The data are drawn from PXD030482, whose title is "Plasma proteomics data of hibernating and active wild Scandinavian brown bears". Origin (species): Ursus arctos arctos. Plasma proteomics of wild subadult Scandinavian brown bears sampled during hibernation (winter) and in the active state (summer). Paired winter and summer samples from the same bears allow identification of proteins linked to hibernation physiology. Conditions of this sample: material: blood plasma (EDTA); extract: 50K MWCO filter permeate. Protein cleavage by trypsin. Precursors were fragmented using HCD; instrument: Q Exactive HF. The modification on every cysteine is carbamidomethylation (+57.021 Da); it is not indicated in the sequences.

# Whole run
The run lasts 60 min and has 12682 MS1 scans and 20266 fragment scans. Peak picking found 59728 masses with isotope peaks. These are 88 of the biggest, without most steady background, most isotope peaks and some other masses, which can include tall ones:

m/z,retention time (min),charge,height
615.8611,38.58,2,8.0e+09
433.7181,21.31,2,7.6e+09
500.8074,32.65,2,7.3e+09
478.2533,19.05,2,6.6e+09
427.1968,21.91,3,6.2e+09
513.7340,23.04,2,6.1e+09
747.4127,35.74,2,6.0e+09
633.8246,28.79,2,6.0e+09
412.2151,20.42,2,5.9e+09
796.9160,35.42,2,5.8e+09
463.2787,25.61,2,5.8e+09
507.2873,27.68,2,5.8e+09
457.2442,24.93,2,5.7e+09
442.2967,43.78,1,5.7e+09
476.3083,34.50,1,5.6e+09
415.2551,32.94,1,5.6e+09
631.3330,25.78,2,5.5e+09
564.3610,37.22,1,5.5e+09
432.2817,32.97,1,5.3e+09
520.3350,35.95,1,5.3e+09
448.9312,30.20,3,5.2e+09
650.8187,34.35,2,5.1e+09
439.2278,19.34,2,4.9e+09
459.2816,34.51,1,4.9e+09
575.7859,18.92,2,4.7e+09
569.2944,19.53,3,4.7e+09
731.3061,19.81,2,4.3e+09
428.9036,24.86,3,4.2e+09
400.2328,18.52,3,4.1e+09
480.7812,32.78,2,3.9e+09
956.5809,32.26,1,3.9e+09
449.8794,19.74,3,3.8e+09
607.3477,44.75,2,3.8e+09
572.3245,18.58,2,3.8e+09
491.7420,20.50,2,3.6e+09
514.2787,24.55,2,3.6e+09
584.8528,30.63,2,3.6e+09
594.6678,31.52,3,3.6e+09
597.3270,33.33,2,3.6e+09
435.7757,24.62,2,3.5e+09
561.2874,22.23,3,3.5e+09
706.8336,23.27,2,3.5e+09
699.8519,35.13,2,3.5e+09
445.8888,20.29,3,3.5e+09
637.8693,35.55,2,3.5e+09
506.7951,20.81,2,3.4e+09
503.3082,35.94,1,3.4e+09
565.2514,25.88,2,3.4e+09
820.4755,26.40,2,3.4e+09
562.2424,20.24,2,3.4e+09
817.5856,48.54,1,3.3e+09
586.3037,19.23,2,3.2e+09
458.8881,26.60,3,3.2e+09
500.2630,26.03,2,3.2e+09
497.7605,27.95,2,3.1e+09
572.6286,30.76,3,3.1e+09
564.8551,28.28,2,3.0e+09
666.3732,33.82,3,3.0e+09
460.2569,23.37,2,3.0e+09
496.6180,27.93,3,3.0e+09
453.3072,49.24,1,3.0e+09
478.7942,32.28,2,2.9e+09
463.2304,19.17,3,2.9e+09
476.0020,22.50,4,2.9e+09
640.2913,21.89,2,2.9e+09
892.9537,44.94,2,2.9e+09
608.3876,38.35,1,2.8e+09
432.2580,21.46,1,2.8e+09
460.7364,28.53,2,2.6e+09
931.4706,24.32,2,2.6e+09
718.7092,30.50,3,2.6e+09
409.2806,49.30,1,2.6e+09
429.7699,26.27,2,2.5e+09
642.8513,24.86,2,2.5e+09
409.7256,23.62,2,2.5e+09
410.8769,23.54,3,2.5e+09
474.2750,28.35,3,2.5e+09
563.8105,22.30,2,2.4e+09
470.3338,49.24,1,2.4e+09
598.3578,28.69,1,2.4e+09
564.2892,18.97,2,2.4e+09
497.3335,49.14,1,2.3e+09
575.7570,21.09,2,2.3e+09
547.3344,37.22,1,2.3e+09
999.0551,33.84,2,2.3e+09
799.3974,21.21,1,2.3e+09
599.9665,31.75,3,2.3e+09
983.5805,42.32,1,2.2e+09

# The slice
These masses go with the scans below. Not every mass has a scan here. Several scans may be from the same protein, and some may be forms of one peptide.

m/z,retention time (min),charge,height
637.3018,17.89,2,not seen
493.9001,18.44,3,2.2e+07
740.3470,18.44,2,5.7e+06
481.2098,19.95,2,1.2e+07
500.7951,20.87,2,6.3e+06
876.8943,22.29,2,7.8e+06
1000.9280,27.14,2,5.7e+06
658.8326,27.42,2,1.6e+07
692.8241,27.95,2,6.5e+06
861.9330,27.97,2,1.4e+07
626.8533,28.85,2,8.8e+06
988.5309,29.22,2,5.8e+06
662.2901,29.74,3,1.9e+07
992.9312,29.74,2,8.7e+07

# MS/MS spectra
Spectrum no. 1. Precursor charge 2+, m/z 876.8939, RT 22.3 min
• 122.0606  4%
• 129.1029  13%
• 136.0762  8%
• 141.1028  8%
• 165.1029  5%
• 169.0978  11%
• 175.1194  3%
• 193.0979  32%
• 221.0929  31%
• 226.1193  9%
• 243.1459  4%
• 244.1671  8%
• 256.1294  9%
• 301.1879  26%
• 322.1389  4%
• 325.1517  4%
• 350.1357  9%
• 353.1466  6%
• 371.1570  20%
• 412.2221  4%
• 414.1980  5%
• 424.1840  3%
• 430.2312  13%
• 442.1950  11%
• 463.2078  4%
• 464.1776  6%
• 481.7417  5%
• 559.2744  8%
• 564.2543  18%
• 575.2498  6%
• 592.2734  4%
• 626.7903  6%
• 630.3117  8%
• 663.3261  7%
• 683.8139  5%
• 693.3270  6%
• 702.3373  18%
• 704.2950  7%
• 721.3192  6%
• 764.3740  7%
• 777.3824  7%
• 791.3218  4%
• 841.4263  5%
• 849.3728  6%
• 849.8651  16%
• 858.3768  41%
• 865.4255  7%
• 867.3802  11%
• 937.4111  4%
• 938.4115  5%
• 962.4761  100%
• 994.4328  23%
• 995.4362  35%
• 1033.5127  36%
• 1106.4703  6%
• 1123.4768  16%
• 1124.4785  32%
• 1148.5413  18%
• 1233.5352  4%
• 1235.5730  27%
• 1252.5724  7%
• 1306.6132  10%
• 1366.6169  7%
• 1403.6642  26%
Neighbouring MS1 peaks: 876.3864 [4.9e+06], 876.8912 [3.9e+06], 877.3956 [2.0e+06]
Assigned peaks:
y1	175.1194
y3	463.2078
y4	564.2543
y5	663.3261
y6	764.3740
y7	865.4255
y8	962.4761
y8++	481.7417
y9	1033.5127
y10	1148.5413
y11	1235.5730
y12	1306.6132
y13	1403.6642
y13++	702.3373
b2	221.0929
b3	350.1357
b8	791.3218
y13-H2O++	693.3270
a2	193.0979
a3	322.1389
int. PA-CO	141.1028
int. PA	169.0978
int. PAS	256.1294
int. PASD	371.1570
int. PASDA	442.1950
imm. Y	136.0762
Rank 1: GYEPASDAPTTVTCQR (0.90)
Source protein: Complement component 4 binding protein alpha (A0A452S6A7, Ursus americanus)

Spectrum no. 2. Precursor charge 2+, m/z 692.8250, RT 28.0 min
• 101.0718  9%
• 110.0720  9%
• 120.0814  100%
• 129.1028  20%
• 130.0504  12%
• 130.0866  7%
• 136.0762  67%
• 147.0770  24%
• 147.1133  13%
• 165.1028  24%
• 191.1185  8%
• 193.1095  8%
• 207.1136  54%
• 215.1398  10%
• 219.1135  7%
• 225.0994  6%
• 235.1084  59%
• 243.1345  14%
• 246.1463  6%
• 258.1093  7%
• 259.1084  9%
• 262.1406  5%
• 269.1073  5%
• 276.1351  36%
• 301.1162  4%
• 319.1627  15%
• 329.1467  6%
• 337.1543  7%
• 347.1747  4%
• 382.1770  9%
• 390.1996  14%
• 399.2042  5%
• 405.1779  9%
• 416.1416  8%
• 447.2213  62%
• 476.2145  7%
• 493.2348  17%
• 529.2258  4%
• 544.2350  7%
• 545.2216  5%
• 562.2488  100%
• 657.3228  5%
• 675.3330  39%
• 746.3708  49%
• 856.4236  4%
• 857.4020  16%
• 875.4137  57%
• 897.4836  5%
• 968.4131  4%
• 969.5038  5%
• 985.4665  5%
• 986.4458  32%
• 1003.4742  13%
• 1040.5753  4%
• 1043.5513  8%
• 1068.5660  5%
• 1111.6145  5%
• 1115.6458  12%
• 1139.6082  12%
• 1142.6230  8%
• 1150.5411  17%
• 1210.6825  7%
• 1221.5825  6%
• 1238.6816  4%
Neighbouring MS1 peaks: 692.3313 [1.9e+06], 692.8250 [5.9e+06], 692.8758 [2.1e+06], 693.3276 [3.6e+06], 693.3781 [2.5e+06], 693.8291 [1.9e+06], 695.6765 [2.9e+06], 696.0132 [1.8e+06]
Assigned peaks:
y1	147.1133
y2	262.1406
y3	319.1627
y4	390.1996
y5	447.2213
y6	562.2488
y7	675.3330
y8	746.3708
y9	875.4137
y10	1003.4742
y11	1150.5411
y12	1221.5825
b2	235.1084
b3	382.1770
y1-H2O	129.1028
y1-NH3	130.0866
y6-H2O	544.2350
y6-NH3	545.2216
y7-H2O	657.3228
y9-H2O	857.4020
y10-H2O	985.4665
y10-NH3	986.4458
y10-H2O++	493.2348
a2	207.1136
int. AF-CO	191.1185
int. AF	219.1135
int. QE	258.1093
int. FQ	276.1351
int. N[+0.9840]GAG	301.1162
int. QEA	329.1467
int. AFQ	347.1747
int. FQE	405.1779
int. AFQE	476.2145
imm. Q	101.0718
imm. F	120.0814
imm. Y	136.0762
Rank 1: YAFQEALN[+0.9840]GAGDK (0.99)
Source protein: Thioredoxin (LOC103678564, A0A452URJ4, Ursus maritimus)

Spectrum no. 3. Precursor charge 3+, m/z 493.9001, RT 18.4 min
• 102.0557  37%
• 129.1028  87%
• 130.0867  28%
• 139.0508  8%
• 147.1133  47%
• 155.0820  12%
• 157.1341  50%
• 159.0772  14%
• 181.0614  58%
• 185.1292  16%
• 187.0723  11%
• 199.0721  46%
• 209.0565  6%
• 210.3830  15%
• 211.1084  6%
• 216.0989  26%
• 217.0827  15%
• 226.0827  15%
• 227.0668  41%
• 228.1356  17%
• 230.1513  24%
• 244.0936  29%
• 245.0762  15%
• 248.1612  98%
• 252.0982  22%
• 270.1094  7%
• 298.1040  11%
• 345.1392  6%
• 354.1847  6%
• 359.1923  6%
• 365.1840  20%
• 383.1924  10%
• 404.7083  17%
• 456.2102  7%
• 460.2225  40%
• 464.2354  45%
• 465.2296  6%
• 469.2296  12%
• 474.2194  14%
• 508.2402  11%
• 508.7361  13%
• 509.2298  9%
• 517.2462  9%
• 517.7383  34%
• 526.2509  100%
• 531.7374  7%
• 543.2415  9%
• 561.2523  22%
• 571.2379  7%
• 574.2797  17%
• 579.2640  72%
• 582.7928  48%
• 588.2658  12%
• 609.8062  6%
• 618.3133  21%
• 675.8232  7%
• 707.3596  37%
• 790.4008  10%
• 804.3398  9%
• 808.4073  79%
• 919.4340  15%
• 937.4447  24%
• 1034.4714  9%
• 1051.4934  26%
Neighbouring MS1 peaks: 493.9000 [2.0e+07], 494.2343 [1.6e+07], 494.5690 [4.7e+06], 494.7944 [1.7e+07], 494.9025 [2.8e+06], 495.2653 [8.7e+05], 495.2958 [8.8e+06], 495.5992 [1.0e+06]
Assigned peaks:
y1	147.1133
y2	248.1612
y4	464.2354
y5	579.2640
y6	707.3596
y6++	354.1847
y7	808.4073
y7++	404.7083
y8	937.4447
y8++	469.2296
y9	1051.4934
y9++	526.2509
y10++	582.7928
y11++	618.3133
y12++	675.8232
b2	245.0762
b5	543.2415
b9++	508.7361
y1-H2O	129.1028
y1-NH3	130.0867
y2-H2O	230.1513
y3-H2O	359.1923
y5-H2O	561.2523
y7-H2O	790.4008
y8-H2O	919.4340
y8-H2O++	460.2225
y9-NH3	1034.4714
y9-H2O++	517.2462
y9-NH3++	517.7383
y10-NH3++	574.2797
y11-NH3++	609.8062
b2-H2O	227.0668
b3-H2O	298.1040
a1	102.0557
a2	217.0827
int. AL-CO	157.1341
int. DA-CO	159.0772
int. AL	185.1292
int. DA	187.0723
int. NE-CO	216.0989
int. NE-H2O	226.0827
int. LN	228.1356
int. NE	244.0936
int. NET	345.1392
int. ETKD	474.2194
Rank 1: EDALNETKDSETK (0.99)
Source protein: Clusterin (CLU, A0A8M1FGB0, Ursus maritimus)

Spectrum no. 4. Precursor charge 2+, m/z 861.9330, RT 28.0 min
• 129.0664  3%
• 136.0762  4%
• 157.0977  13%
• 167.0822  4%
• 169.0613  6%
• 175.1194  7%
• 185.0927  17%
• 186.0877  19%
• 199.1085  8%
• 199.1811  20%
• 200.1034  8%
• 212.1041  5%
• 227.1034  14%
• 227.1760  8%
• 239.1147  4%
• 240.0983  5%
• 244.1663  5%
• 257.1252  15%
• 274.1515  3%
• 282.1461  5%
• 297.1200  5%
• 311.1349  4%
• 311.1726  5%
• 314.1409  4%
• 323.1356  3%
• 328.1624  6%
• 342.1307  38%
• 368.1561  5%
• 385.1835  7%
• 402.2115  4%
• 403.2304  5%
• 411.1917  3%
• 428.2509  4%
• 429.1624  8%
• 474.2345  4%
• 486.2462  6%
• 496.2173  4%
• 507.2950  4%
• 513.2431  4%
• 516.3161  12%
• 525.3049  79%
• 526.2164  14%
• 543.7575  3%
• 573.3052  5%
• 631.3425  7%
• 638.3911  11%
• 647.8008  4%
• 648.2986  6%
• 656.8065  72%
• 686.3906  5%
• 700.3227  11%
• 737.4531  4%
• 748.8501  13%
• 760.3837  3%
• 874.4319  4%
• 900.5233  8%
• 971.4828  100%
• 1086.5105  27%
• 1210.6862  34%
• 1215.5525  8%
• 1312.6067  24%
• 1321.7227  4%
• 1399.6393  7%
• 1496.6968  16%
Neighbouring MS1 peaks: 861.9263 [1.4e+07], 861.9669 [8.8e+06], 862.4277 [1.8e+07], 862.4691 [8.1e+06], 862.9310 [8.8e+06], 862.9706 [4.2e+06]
Assigned peaks:
y1	175.1194
y3	403.2304
y4	516.3161
y5	631.3425
y6	760.3837
y7	874.4319
y8	971.4828
y8++	486.2462
y9	1086.5105
y9++	543.7575
y10	1215.5525
y11	1312.6067
y11++	656.8065
y12	1399.6393
y12++	700.3227
y13	1496.6968
y13++	748.8501
b2	227.1760
y11-H2O++	647.8008
y11-NH3++	648.2986
a2	199.1811
int. PS-CO	157.0977
int. PS-H2O	167.0822
int. PS	185.0927
int. PE-CO	199.1085
int. PN	212.1041
int. PE	227.1034
int. PSP	282.1461
int. PED	342.1307
int. PSPE	411.1917
int. SPED	429.1624
int. PSPED	526.2164
Rank 1: IIPSPEDPNEDIVER (0.99)
Source protein: Joining chain of multimeric IgA and IgM (JCHAIN, A0A452QYQ7, Ursus americanus)

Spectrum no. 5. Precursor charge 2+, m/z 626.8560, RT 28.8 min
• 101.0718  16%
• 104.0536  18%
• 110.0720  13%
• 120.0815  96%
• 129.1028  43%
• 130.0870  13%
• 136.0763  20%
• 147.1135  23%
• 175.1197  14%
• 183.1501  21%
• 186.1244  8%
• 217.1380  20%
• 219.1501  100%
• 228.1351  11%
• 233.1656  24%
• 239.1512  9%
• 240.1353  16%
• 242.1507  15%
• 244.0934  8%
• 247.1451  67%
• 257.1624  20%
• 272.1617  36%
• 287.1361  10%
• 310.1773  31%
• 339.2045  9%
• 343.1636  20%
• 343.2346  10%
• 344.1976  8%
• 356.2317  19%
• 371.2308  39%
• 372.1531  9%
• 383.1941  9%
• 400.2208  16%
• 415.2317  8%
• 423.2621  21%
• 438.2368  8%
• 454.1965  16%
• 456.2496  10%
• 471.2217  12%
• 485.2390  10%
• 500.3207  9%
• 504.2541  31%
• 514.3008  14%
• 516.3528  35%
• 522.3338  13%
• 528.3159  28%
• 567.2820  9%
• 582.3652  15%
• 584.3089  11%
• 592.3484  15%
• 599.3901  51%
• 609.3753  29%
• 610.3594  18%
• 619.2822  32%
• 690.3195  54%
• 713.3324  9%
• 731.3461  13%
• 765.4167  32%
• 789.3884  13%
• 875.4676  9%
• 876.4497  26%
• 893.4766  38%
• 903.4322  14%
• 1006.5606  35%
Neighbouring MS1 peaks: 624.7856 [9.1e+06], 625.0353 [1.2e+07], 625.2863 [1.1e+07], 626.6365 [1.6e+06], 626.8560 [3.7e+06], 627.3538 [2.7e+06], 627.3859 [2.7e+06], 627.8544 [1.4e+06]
Assigned peaks:
y1	147.1135
y2	310.1773
y3	423.2621
y4	522.3338
y6	765.4167
y7	893.4766
y8	1006.5606
b2	247.1451
y1-H2O	129.1028
y1-NH3	130.0870
y7-H2O	875.4676
y7-NH3	876.4497
y7-H2O++	438.2368
a2	219.1501
int. NEV	343.1636
int. QNE	372.1531
int. NEVI	456.2496
int. QNEV	471.2217
int. IQNE	485.2390
imm. Q	101.0718
imm. F	120.0815
imm. Y	136.0763
Rank 1: VFIQNEVIYK (0.90)
Source protein: Complement component 4 binding protein alpha (A0A452S6A7, Ursus americanus)

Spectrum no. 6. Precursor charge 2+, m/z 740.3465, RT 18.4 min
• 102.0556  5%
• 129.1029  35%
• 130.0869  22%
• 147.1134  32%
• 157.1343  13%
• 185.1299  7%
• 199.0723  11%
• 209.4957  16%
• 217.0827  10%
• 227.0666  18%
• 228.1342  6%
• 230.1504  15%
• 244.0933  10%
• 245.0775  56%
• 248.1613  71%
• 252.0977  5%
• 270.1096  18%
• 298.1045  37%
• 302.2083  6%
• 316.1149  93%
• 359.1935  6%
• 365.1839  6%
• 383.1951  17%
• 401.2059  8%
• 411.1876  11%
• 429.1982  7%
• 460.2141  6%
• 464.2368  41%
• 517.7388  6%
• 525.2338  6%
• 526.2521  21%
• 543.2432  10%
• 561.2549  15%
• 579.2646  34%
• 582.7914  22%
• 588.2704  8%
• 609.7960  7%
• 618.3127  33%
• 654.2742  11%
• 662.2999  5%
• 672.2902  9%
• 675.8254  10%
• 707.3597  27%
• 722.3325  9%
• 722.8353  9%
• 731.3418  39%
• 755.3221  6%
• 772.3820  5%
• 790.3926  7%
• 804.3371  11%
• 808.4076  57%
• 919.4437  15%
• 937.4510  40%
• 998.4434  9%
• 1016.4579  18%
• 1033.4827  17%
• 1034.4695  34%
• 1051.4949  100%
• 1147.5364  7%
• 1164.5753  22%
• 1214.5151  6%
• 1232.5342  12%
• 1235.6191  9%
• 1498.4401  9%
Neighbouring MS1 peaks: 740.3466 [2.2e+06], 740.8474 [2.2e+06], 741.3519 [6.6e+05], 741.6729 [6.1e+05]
Same neutral mass as scan 3, in a different charge state and at about the same time. Recurring here: scan 3's y6, y7, y8, y9, y9++, y10++, y11++ and y12++.
Assigned peaks:
y1	147.1134
y2	248.1613
y4	464.2368
y5	579.2646
y6	707.3597
y7	808.4076
y8	937.4510
y9	1051.4949
y9++	526.2521
y10	1164.5753
y10++	582.7914
y11	1235.6191
y11++	618.3127
y12++	675.8254
b2	245.0775
b3	316.1149
b4	429.1982
b5	543.2432
b6	672.2902
b9	1016.4579
b11	1232.5342
y1-H2O	129.1029
y1-NH3	130.0869
y2-H2O	230.1504
y3-H2O	359.1935
y5-H2O	561.2549
y7-H2O	790.3926
y8-H2O	919.4437
y9-H2O	1033.4827
y9-NH3	1034.4695
y9-NH3++	517.7388
y11-NH3++	609.7960
b2-H2O	227.0666
b3-H2O	298.1045
b4-H2O	411.1876
b5-H2O	525.2338
b6-H2O	654.2742
b7-H2O	755.3221
b9-H2O	998.4434
b11-H2O	1214.5151
a1	102.0556
a2	217.0827
a4	401.2059
prec-H2O++	731.3418
int. AL-CO	157.1343
int. AL	185.1299
int. LN	228.1342
int. NE	244.0933
Rank 1: EDALNETKDSETK (0.99)
Source protein: Clusterin (CLU, A0A8M1FGB0, Ursus maritimus)

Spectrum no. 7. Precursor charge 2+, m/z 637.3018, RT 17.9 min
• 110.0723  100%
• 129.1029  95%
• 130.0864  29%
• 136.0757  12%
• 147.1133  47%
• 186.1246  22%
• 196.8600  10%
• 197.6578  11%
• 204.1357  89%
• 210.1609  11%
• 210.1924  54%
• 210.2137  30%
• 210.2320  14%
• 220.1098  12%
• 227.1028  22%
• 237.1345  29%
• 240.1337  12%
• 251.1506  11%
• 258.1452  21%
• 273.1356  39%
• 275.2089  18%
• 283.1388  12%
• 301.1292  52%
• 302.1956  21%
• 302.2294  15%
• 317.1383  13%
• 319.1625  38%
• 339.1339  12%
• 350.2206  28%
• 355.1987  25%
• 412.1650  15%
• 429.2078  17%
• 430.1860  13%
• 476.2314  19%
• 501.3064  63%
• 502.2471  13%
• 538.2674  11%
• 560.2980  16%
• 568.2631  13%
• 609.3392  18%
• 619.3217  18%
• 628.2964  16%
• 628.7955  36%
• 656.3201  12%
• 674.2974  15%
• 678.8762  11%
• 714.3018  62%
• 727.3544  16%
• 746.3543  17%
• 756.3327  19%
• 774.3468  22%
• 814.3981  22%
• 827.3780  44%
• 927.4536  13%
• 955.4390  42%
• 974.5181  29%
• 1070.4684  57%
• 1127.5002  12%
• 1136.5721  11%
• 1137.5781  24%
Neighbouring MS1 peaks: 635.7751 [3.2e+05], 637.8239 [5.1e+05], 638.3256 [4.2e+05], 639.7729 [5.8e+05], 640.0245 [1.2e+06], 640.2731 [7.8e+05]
Assigned peaks:
y1	147.1133
y2	204.1357
y3	319.1625
y5	560.2980
y7	746.3543
b2	317.1383
b6	714.3018
b7	827.3780
b8	955.4390
b9	1070.4684
b10	1127.5002
y1-H2O	129.1029
y1-NH3	130.0864
y2-H2O	186.1246
y4-H2O	429.2078
y4-NH3	430.1860
prec-H2O++	628.2964
prec-NH3++	628.7955
Rank 1: CRNPGELQN[+0.9840]GK (0.99)
Source protein: Complement component 4 binding protein alpha (A0A452S6A7, Ursus americanus)

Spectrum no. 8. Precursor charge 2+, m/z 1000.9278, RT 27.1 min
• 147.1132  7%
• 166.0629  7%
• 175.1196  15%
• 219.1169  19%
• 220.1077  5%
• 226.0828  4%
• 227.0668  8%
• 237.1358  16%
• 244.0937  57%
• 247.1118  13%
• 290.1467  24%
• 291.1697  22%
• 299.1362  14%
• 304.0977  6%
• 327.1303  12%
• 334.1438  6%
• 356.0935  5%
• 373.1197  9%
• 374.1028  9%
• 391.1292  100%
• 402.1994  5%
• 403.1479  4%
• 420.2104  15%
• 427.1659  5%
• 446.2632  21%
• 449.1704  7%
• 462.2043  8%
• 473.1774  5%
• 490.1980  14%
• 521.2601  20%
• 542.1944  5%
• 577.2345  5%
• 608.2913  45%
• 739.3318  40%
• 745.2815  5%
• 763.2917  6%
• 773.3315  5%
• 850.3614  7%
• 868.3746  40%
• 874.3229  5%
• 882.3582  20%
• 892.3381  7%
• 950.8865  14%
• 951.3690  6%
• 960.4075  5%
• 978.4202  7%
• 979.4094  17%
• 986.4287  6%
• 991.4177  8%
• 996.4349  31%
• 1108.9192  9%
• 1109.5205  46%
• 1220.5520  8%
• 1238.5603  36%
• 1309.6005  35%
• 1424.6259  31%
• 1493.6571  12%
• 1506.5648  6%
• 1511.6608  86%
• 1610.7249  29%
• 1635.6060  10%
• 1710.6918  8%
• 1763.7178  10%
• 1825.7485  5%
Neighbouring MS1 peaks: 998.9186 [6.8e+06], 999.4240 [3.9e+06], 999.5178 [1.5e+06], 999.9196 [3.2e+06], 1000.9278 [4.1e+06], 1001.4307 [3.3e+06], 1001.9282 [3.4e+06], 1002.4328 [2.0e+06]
Assigned peaks:
y1	147.1132
y3	291.1697
y4	420.2104
y5	521.2601
y6	608.2913
y7	739.3318
y8	868.3746
y9	996.4349
y10	1109.5205
y11	1238.5603
y12	1309.6005
y13	1424.6259
y14	1511.6608
y15	1610.7249
b2	244.0937
b3	391.1292
b4	490.1980
b5	577.2345
b7	763.2917
b8	892.3381
b15	1710.6918
y4-H2O	402.1994
y8-H2O	850.3614
y9-H2O	978.4202
y9-NH3	979.4094
y11-H2O	1220.5520
y14-H2O	1493.6571
b2-H2O	226.0828
b2-NH3	227.0668
b3-CH4SO	327.1303
b3-H2O	373.1197
b3-NH3	374.1028
b7-H2O	745.2815
b8-H2O	874.3229
a4	462.2043
int. M[+15.9949]V-CO	219.1169
int. M[+15.9949]V	247.1118
int. M[+15.9949]VS	334.1438
int. SDAE	403.1479
int. M[+15.9949]VSD	449.1704
Rank 1: DQM[+15.9949]VSDAELQEMSTEGSK (0.99)
Source protein: Clusterin (CLU, A0A8M1FGB0, Ursus maritimus)

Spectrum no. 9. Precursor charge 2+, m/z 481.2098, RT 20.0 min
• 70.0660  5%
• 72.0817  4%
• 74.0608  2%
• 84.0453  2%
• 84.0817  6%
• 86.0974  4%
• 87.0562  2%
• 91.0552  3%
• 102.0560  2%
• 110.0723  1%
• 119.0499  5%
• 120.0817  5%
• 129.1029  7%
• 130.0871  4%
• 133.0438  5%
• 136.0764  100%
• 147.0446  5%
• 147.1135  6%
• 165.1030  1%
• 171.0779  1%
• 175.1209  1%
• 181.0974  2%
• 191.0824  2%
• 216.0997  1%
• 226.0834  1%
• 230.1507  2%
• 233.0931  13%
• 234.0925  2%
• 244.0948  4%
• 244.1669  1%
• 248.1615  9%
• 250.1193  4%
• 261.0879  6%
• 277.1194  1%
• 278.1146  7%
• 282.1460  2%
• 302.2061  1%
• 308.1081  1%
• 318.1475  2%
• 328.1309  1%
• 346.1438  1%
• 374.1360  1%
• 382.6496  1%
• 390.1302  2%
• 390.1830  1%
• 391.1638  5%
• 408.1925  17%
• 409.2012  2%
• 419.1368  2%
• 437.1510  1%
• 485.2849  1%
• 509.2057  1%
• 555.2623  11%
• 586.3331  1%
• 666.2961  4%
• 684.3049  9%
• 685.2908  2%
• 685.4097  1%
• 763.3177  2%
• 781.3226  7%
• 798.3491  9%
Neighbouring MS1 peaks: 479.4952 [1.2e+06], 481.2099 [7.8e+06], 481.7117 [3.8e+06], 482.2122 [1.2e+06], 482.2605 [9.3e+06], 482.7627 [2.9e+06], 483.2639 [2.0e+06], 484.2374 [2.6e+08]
Assigned peaks:
y1	147.1135
y2	248.1615
y3	408.1925
y4	555.2623
y5	684.3049
y6	798.3491
b2	278.1146
y1-H2O	129.1029
y1-NH3	130.0871
y2-H2O	230.1507
y3-H2O	390.1830
y3-NH3	391.1638
y5-H2O	666.2961
y6-NH3	781.3226
b2-NH3	261.0879
b3-NH3	390.1302
a2	250.1193
int. NE-CO	216.0997
int. NE-H2O	226.0834
int. NE	244.0948
int. EF	277.1194
int. FC	308.1081
int. EFC-H2O	419.1368
int. EFC	437.1510
imm. T	74.0608
imm. E-H2O	84.0453
imm. K-NH3	84.0817
imm. N	87.0562
imm. E	102.0560
imm. F	120.0817
imm. C(cam)	133.0438
imm. Y	136.0764
Rank 1: YNEFCTK (0.99)
Source protein: Complement component 4 binding protein alpha (A0A452S6A7, Ursus americanus)

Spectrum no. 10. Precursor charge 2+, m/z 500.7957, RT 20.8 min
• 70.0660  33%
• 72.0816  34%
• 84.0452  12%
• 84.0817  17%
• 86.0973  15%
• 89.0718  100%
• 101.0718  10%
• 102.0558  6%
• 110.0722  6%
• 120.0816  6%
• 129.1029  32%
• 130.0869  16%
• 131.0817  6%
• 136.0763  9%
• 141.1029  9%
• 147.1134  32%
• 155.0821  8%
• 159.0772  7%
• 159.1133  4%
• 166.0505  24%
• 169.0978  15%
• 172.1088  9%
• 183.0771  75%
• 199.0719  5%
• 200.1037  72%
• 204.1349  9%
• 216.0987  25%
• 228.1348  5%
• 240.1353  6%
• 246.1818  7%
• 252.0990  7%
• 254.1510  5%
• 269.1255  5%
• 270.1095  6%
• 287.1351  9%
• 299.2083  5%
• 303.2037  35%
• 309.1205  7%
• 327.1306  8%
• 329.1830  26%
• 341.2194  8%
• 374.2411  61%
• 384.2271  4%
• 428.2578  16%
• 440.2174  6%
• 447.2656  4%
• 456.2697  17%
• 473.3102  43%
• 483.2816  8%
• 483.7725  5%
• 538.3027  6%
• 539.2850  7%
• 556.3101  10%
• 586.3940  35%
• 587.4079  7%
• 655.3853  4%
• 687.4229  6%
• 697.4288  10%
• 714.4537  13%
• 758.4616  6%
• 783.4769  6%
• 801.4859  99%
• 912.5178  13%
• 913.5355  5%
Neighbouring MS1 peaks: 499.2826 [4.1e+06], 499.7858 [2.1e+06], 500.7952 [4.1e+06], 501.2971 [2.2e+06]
Assigned peaks:
y1	147.1134
y2	246.1818
y3	303.2037
y4	374.2411
y5	473.3102
y6	586.3940
y7	714.4537
y8	801.4859
b2	200.1037
b3	287.1351
y1-H2O	129.1029
y1-NH3	130.0869
y7-NH3	697.4288
y8-H2O	783.4769
y9-NH3	912.5178
y9-H2O++	456.2697
b2-NH3	183.0771
b3-H2O	269.1255
b3-NH3	270.1095
a2	172.1088
int. QS	216.0987
int. VAG	228.1348
int. SQL	329.1830
int. QLV	341.2194
imm. V	72.0816
imm. Q-NH3	84.0452
imm. K-NH3	84.0817
imm. L/I	86.0973
imm. Q	101.0718
Rank 1: AQSQLVAGVK (0.99)
Source protein: Cystatin E/M (CST6, A0A452S472, Ursus americanus)

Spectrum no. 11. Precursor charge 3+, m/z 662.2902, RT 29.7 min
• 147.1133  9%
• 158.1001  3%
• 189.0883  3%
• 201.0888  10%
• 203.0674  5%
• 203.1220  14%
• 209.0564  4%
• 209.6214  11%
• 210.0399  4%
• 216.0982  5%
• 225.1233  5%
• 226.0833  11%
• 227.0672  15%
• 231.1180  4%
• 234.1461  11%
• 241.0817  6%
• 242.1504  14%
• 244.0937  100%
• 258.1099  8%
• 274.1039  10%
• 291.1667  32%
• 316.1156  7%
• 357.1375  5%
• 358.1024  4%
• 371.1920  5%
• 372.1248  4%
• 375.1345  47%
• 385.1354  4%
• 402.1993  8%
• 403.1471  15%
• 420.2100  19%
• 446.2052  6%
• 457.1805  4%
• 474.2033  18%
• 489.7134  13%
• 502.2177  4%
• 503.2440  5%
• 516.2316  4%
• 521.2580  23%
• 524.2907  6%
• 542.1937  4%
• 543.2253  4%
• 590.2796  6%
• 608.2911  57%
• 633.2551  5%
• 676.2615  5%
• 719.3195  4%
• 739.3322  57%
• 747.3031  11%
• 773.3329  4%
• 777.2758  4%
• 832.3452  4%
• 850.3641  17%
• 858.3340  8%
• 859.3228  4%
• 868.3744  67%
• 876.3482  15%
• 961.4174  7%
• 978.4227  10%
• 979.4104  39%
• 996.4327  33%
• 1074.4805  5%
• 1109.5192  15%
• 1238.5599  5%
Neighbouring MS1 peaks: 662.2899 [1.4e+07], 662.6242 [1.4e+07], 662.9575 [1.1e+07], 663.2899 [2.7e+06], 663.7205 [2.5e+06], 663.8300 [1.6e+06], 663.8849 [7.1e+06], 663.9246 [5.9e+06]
Compared with scan 8, this peptide measures about 15.99 Da lighter. Recurring here: scan 8's y4, y5, y6, y7, y8, y9, y10 and y11. Moved by the same mass: scan 8's b3 to 375.1345, b4 to 474.2033, b7 to 747.3031, b8 to 876.3482.
Assigned peaks:
y1	147.1133
y2	234.1461
y3	291.1667
y4	420.2100
y5	521.2580
y6	608.2911
y7	739.3322
y8	868.3744
y9	996.4327
y10	1109.5192
y11	1238.5599
b2	244.0937
b3	375.1345
b4	474.2033
b6	676.2615
b7	747.3031
b8	876.3482
y4-H2O	402.1993
y5-H2O	503.2440
y6-H2O	590.2796
y8-H2O	850.3641
y9-H2O	978.4227
y9-NH3	979.4104
y9-H2O++	489.7134
b2-H2O	226.0833
b2-NH3	227.0672
b4-NH3	457.1805
b5-H2O	543.2253
b8-H2O	858.3340
b8-NH3	859.3228
a2	216.0982
a4	446.2052
int. ST	189.0883
int. AE	201.0888
int. SD	203.0674
int. MV-CO	203.1220
int. MV	231.1180
int. LQ	242.1504
int. QE	258.1099
int. SDA	274.1039
int. DAE	316.1156
int. ELQ	371.1920
int. SDAE	403.1471
Rank 1: DQMVSDAELQEMSTEGSK (0.99)
Source protein: Clusterin (CLU, A0A8M1FGB0, Ursus maritimus)

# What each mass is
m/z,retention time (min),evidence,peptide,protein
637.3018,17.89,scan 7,CRNPGELQN[+0.9840]GK,Complement component 4 binding protein alpha (A0A452S6A7)
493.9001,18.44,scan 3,EDALNETKDSETK,CLU
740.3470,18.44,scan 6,EDALNETKDSETK,CLU
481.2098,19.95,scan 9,YNEFCTK,Complement component 4 binding protein alpha (A0A452S6A7)
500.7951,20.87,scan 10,AQSQLVAGVK,CST6
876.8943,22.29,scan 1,GYEPASDAPTTVTCQR,Complement component 4 binding protein alpha (A0A452S6A7)
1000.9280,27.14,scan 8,DQM[+15.9949]VSDAELQEMSTEGSK,CLU
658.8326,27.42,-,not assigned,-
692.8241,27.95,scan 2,YAFQEALN[+0.9840]GAGDK,Thioredoxin (A0A452URJ4)
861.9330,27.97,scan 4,IIPSPEDPNEDIVER,JCHAIN
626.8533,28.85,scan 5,VFIQNEVIYK,Complement component 4 binding protein alpha (A0A452S6A7)
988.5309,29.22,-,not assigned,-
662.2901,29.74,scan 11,DQMVSDAELQEMSTEGSK,CLU
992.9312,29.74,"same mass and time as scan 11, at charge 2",DQMVSDAELQEMSTEGSK,CLU

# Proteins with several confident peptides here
- Scans 1, 5, 7 and 9: 4 peptides of Complement component 4 binding protein alpha (A0A452S6A7, Ursus americanus). These scans cover residues 109-115, 118-128, 343-358 and 452-461 of its 605 residues.
- Scans 3, 6, 8 and 11: 2 peptides of Clusterin (CLU, A0A8M1FGB0, Ursus maritimus). These scans cover residues 52-69 and 111-123 of its 475 residues.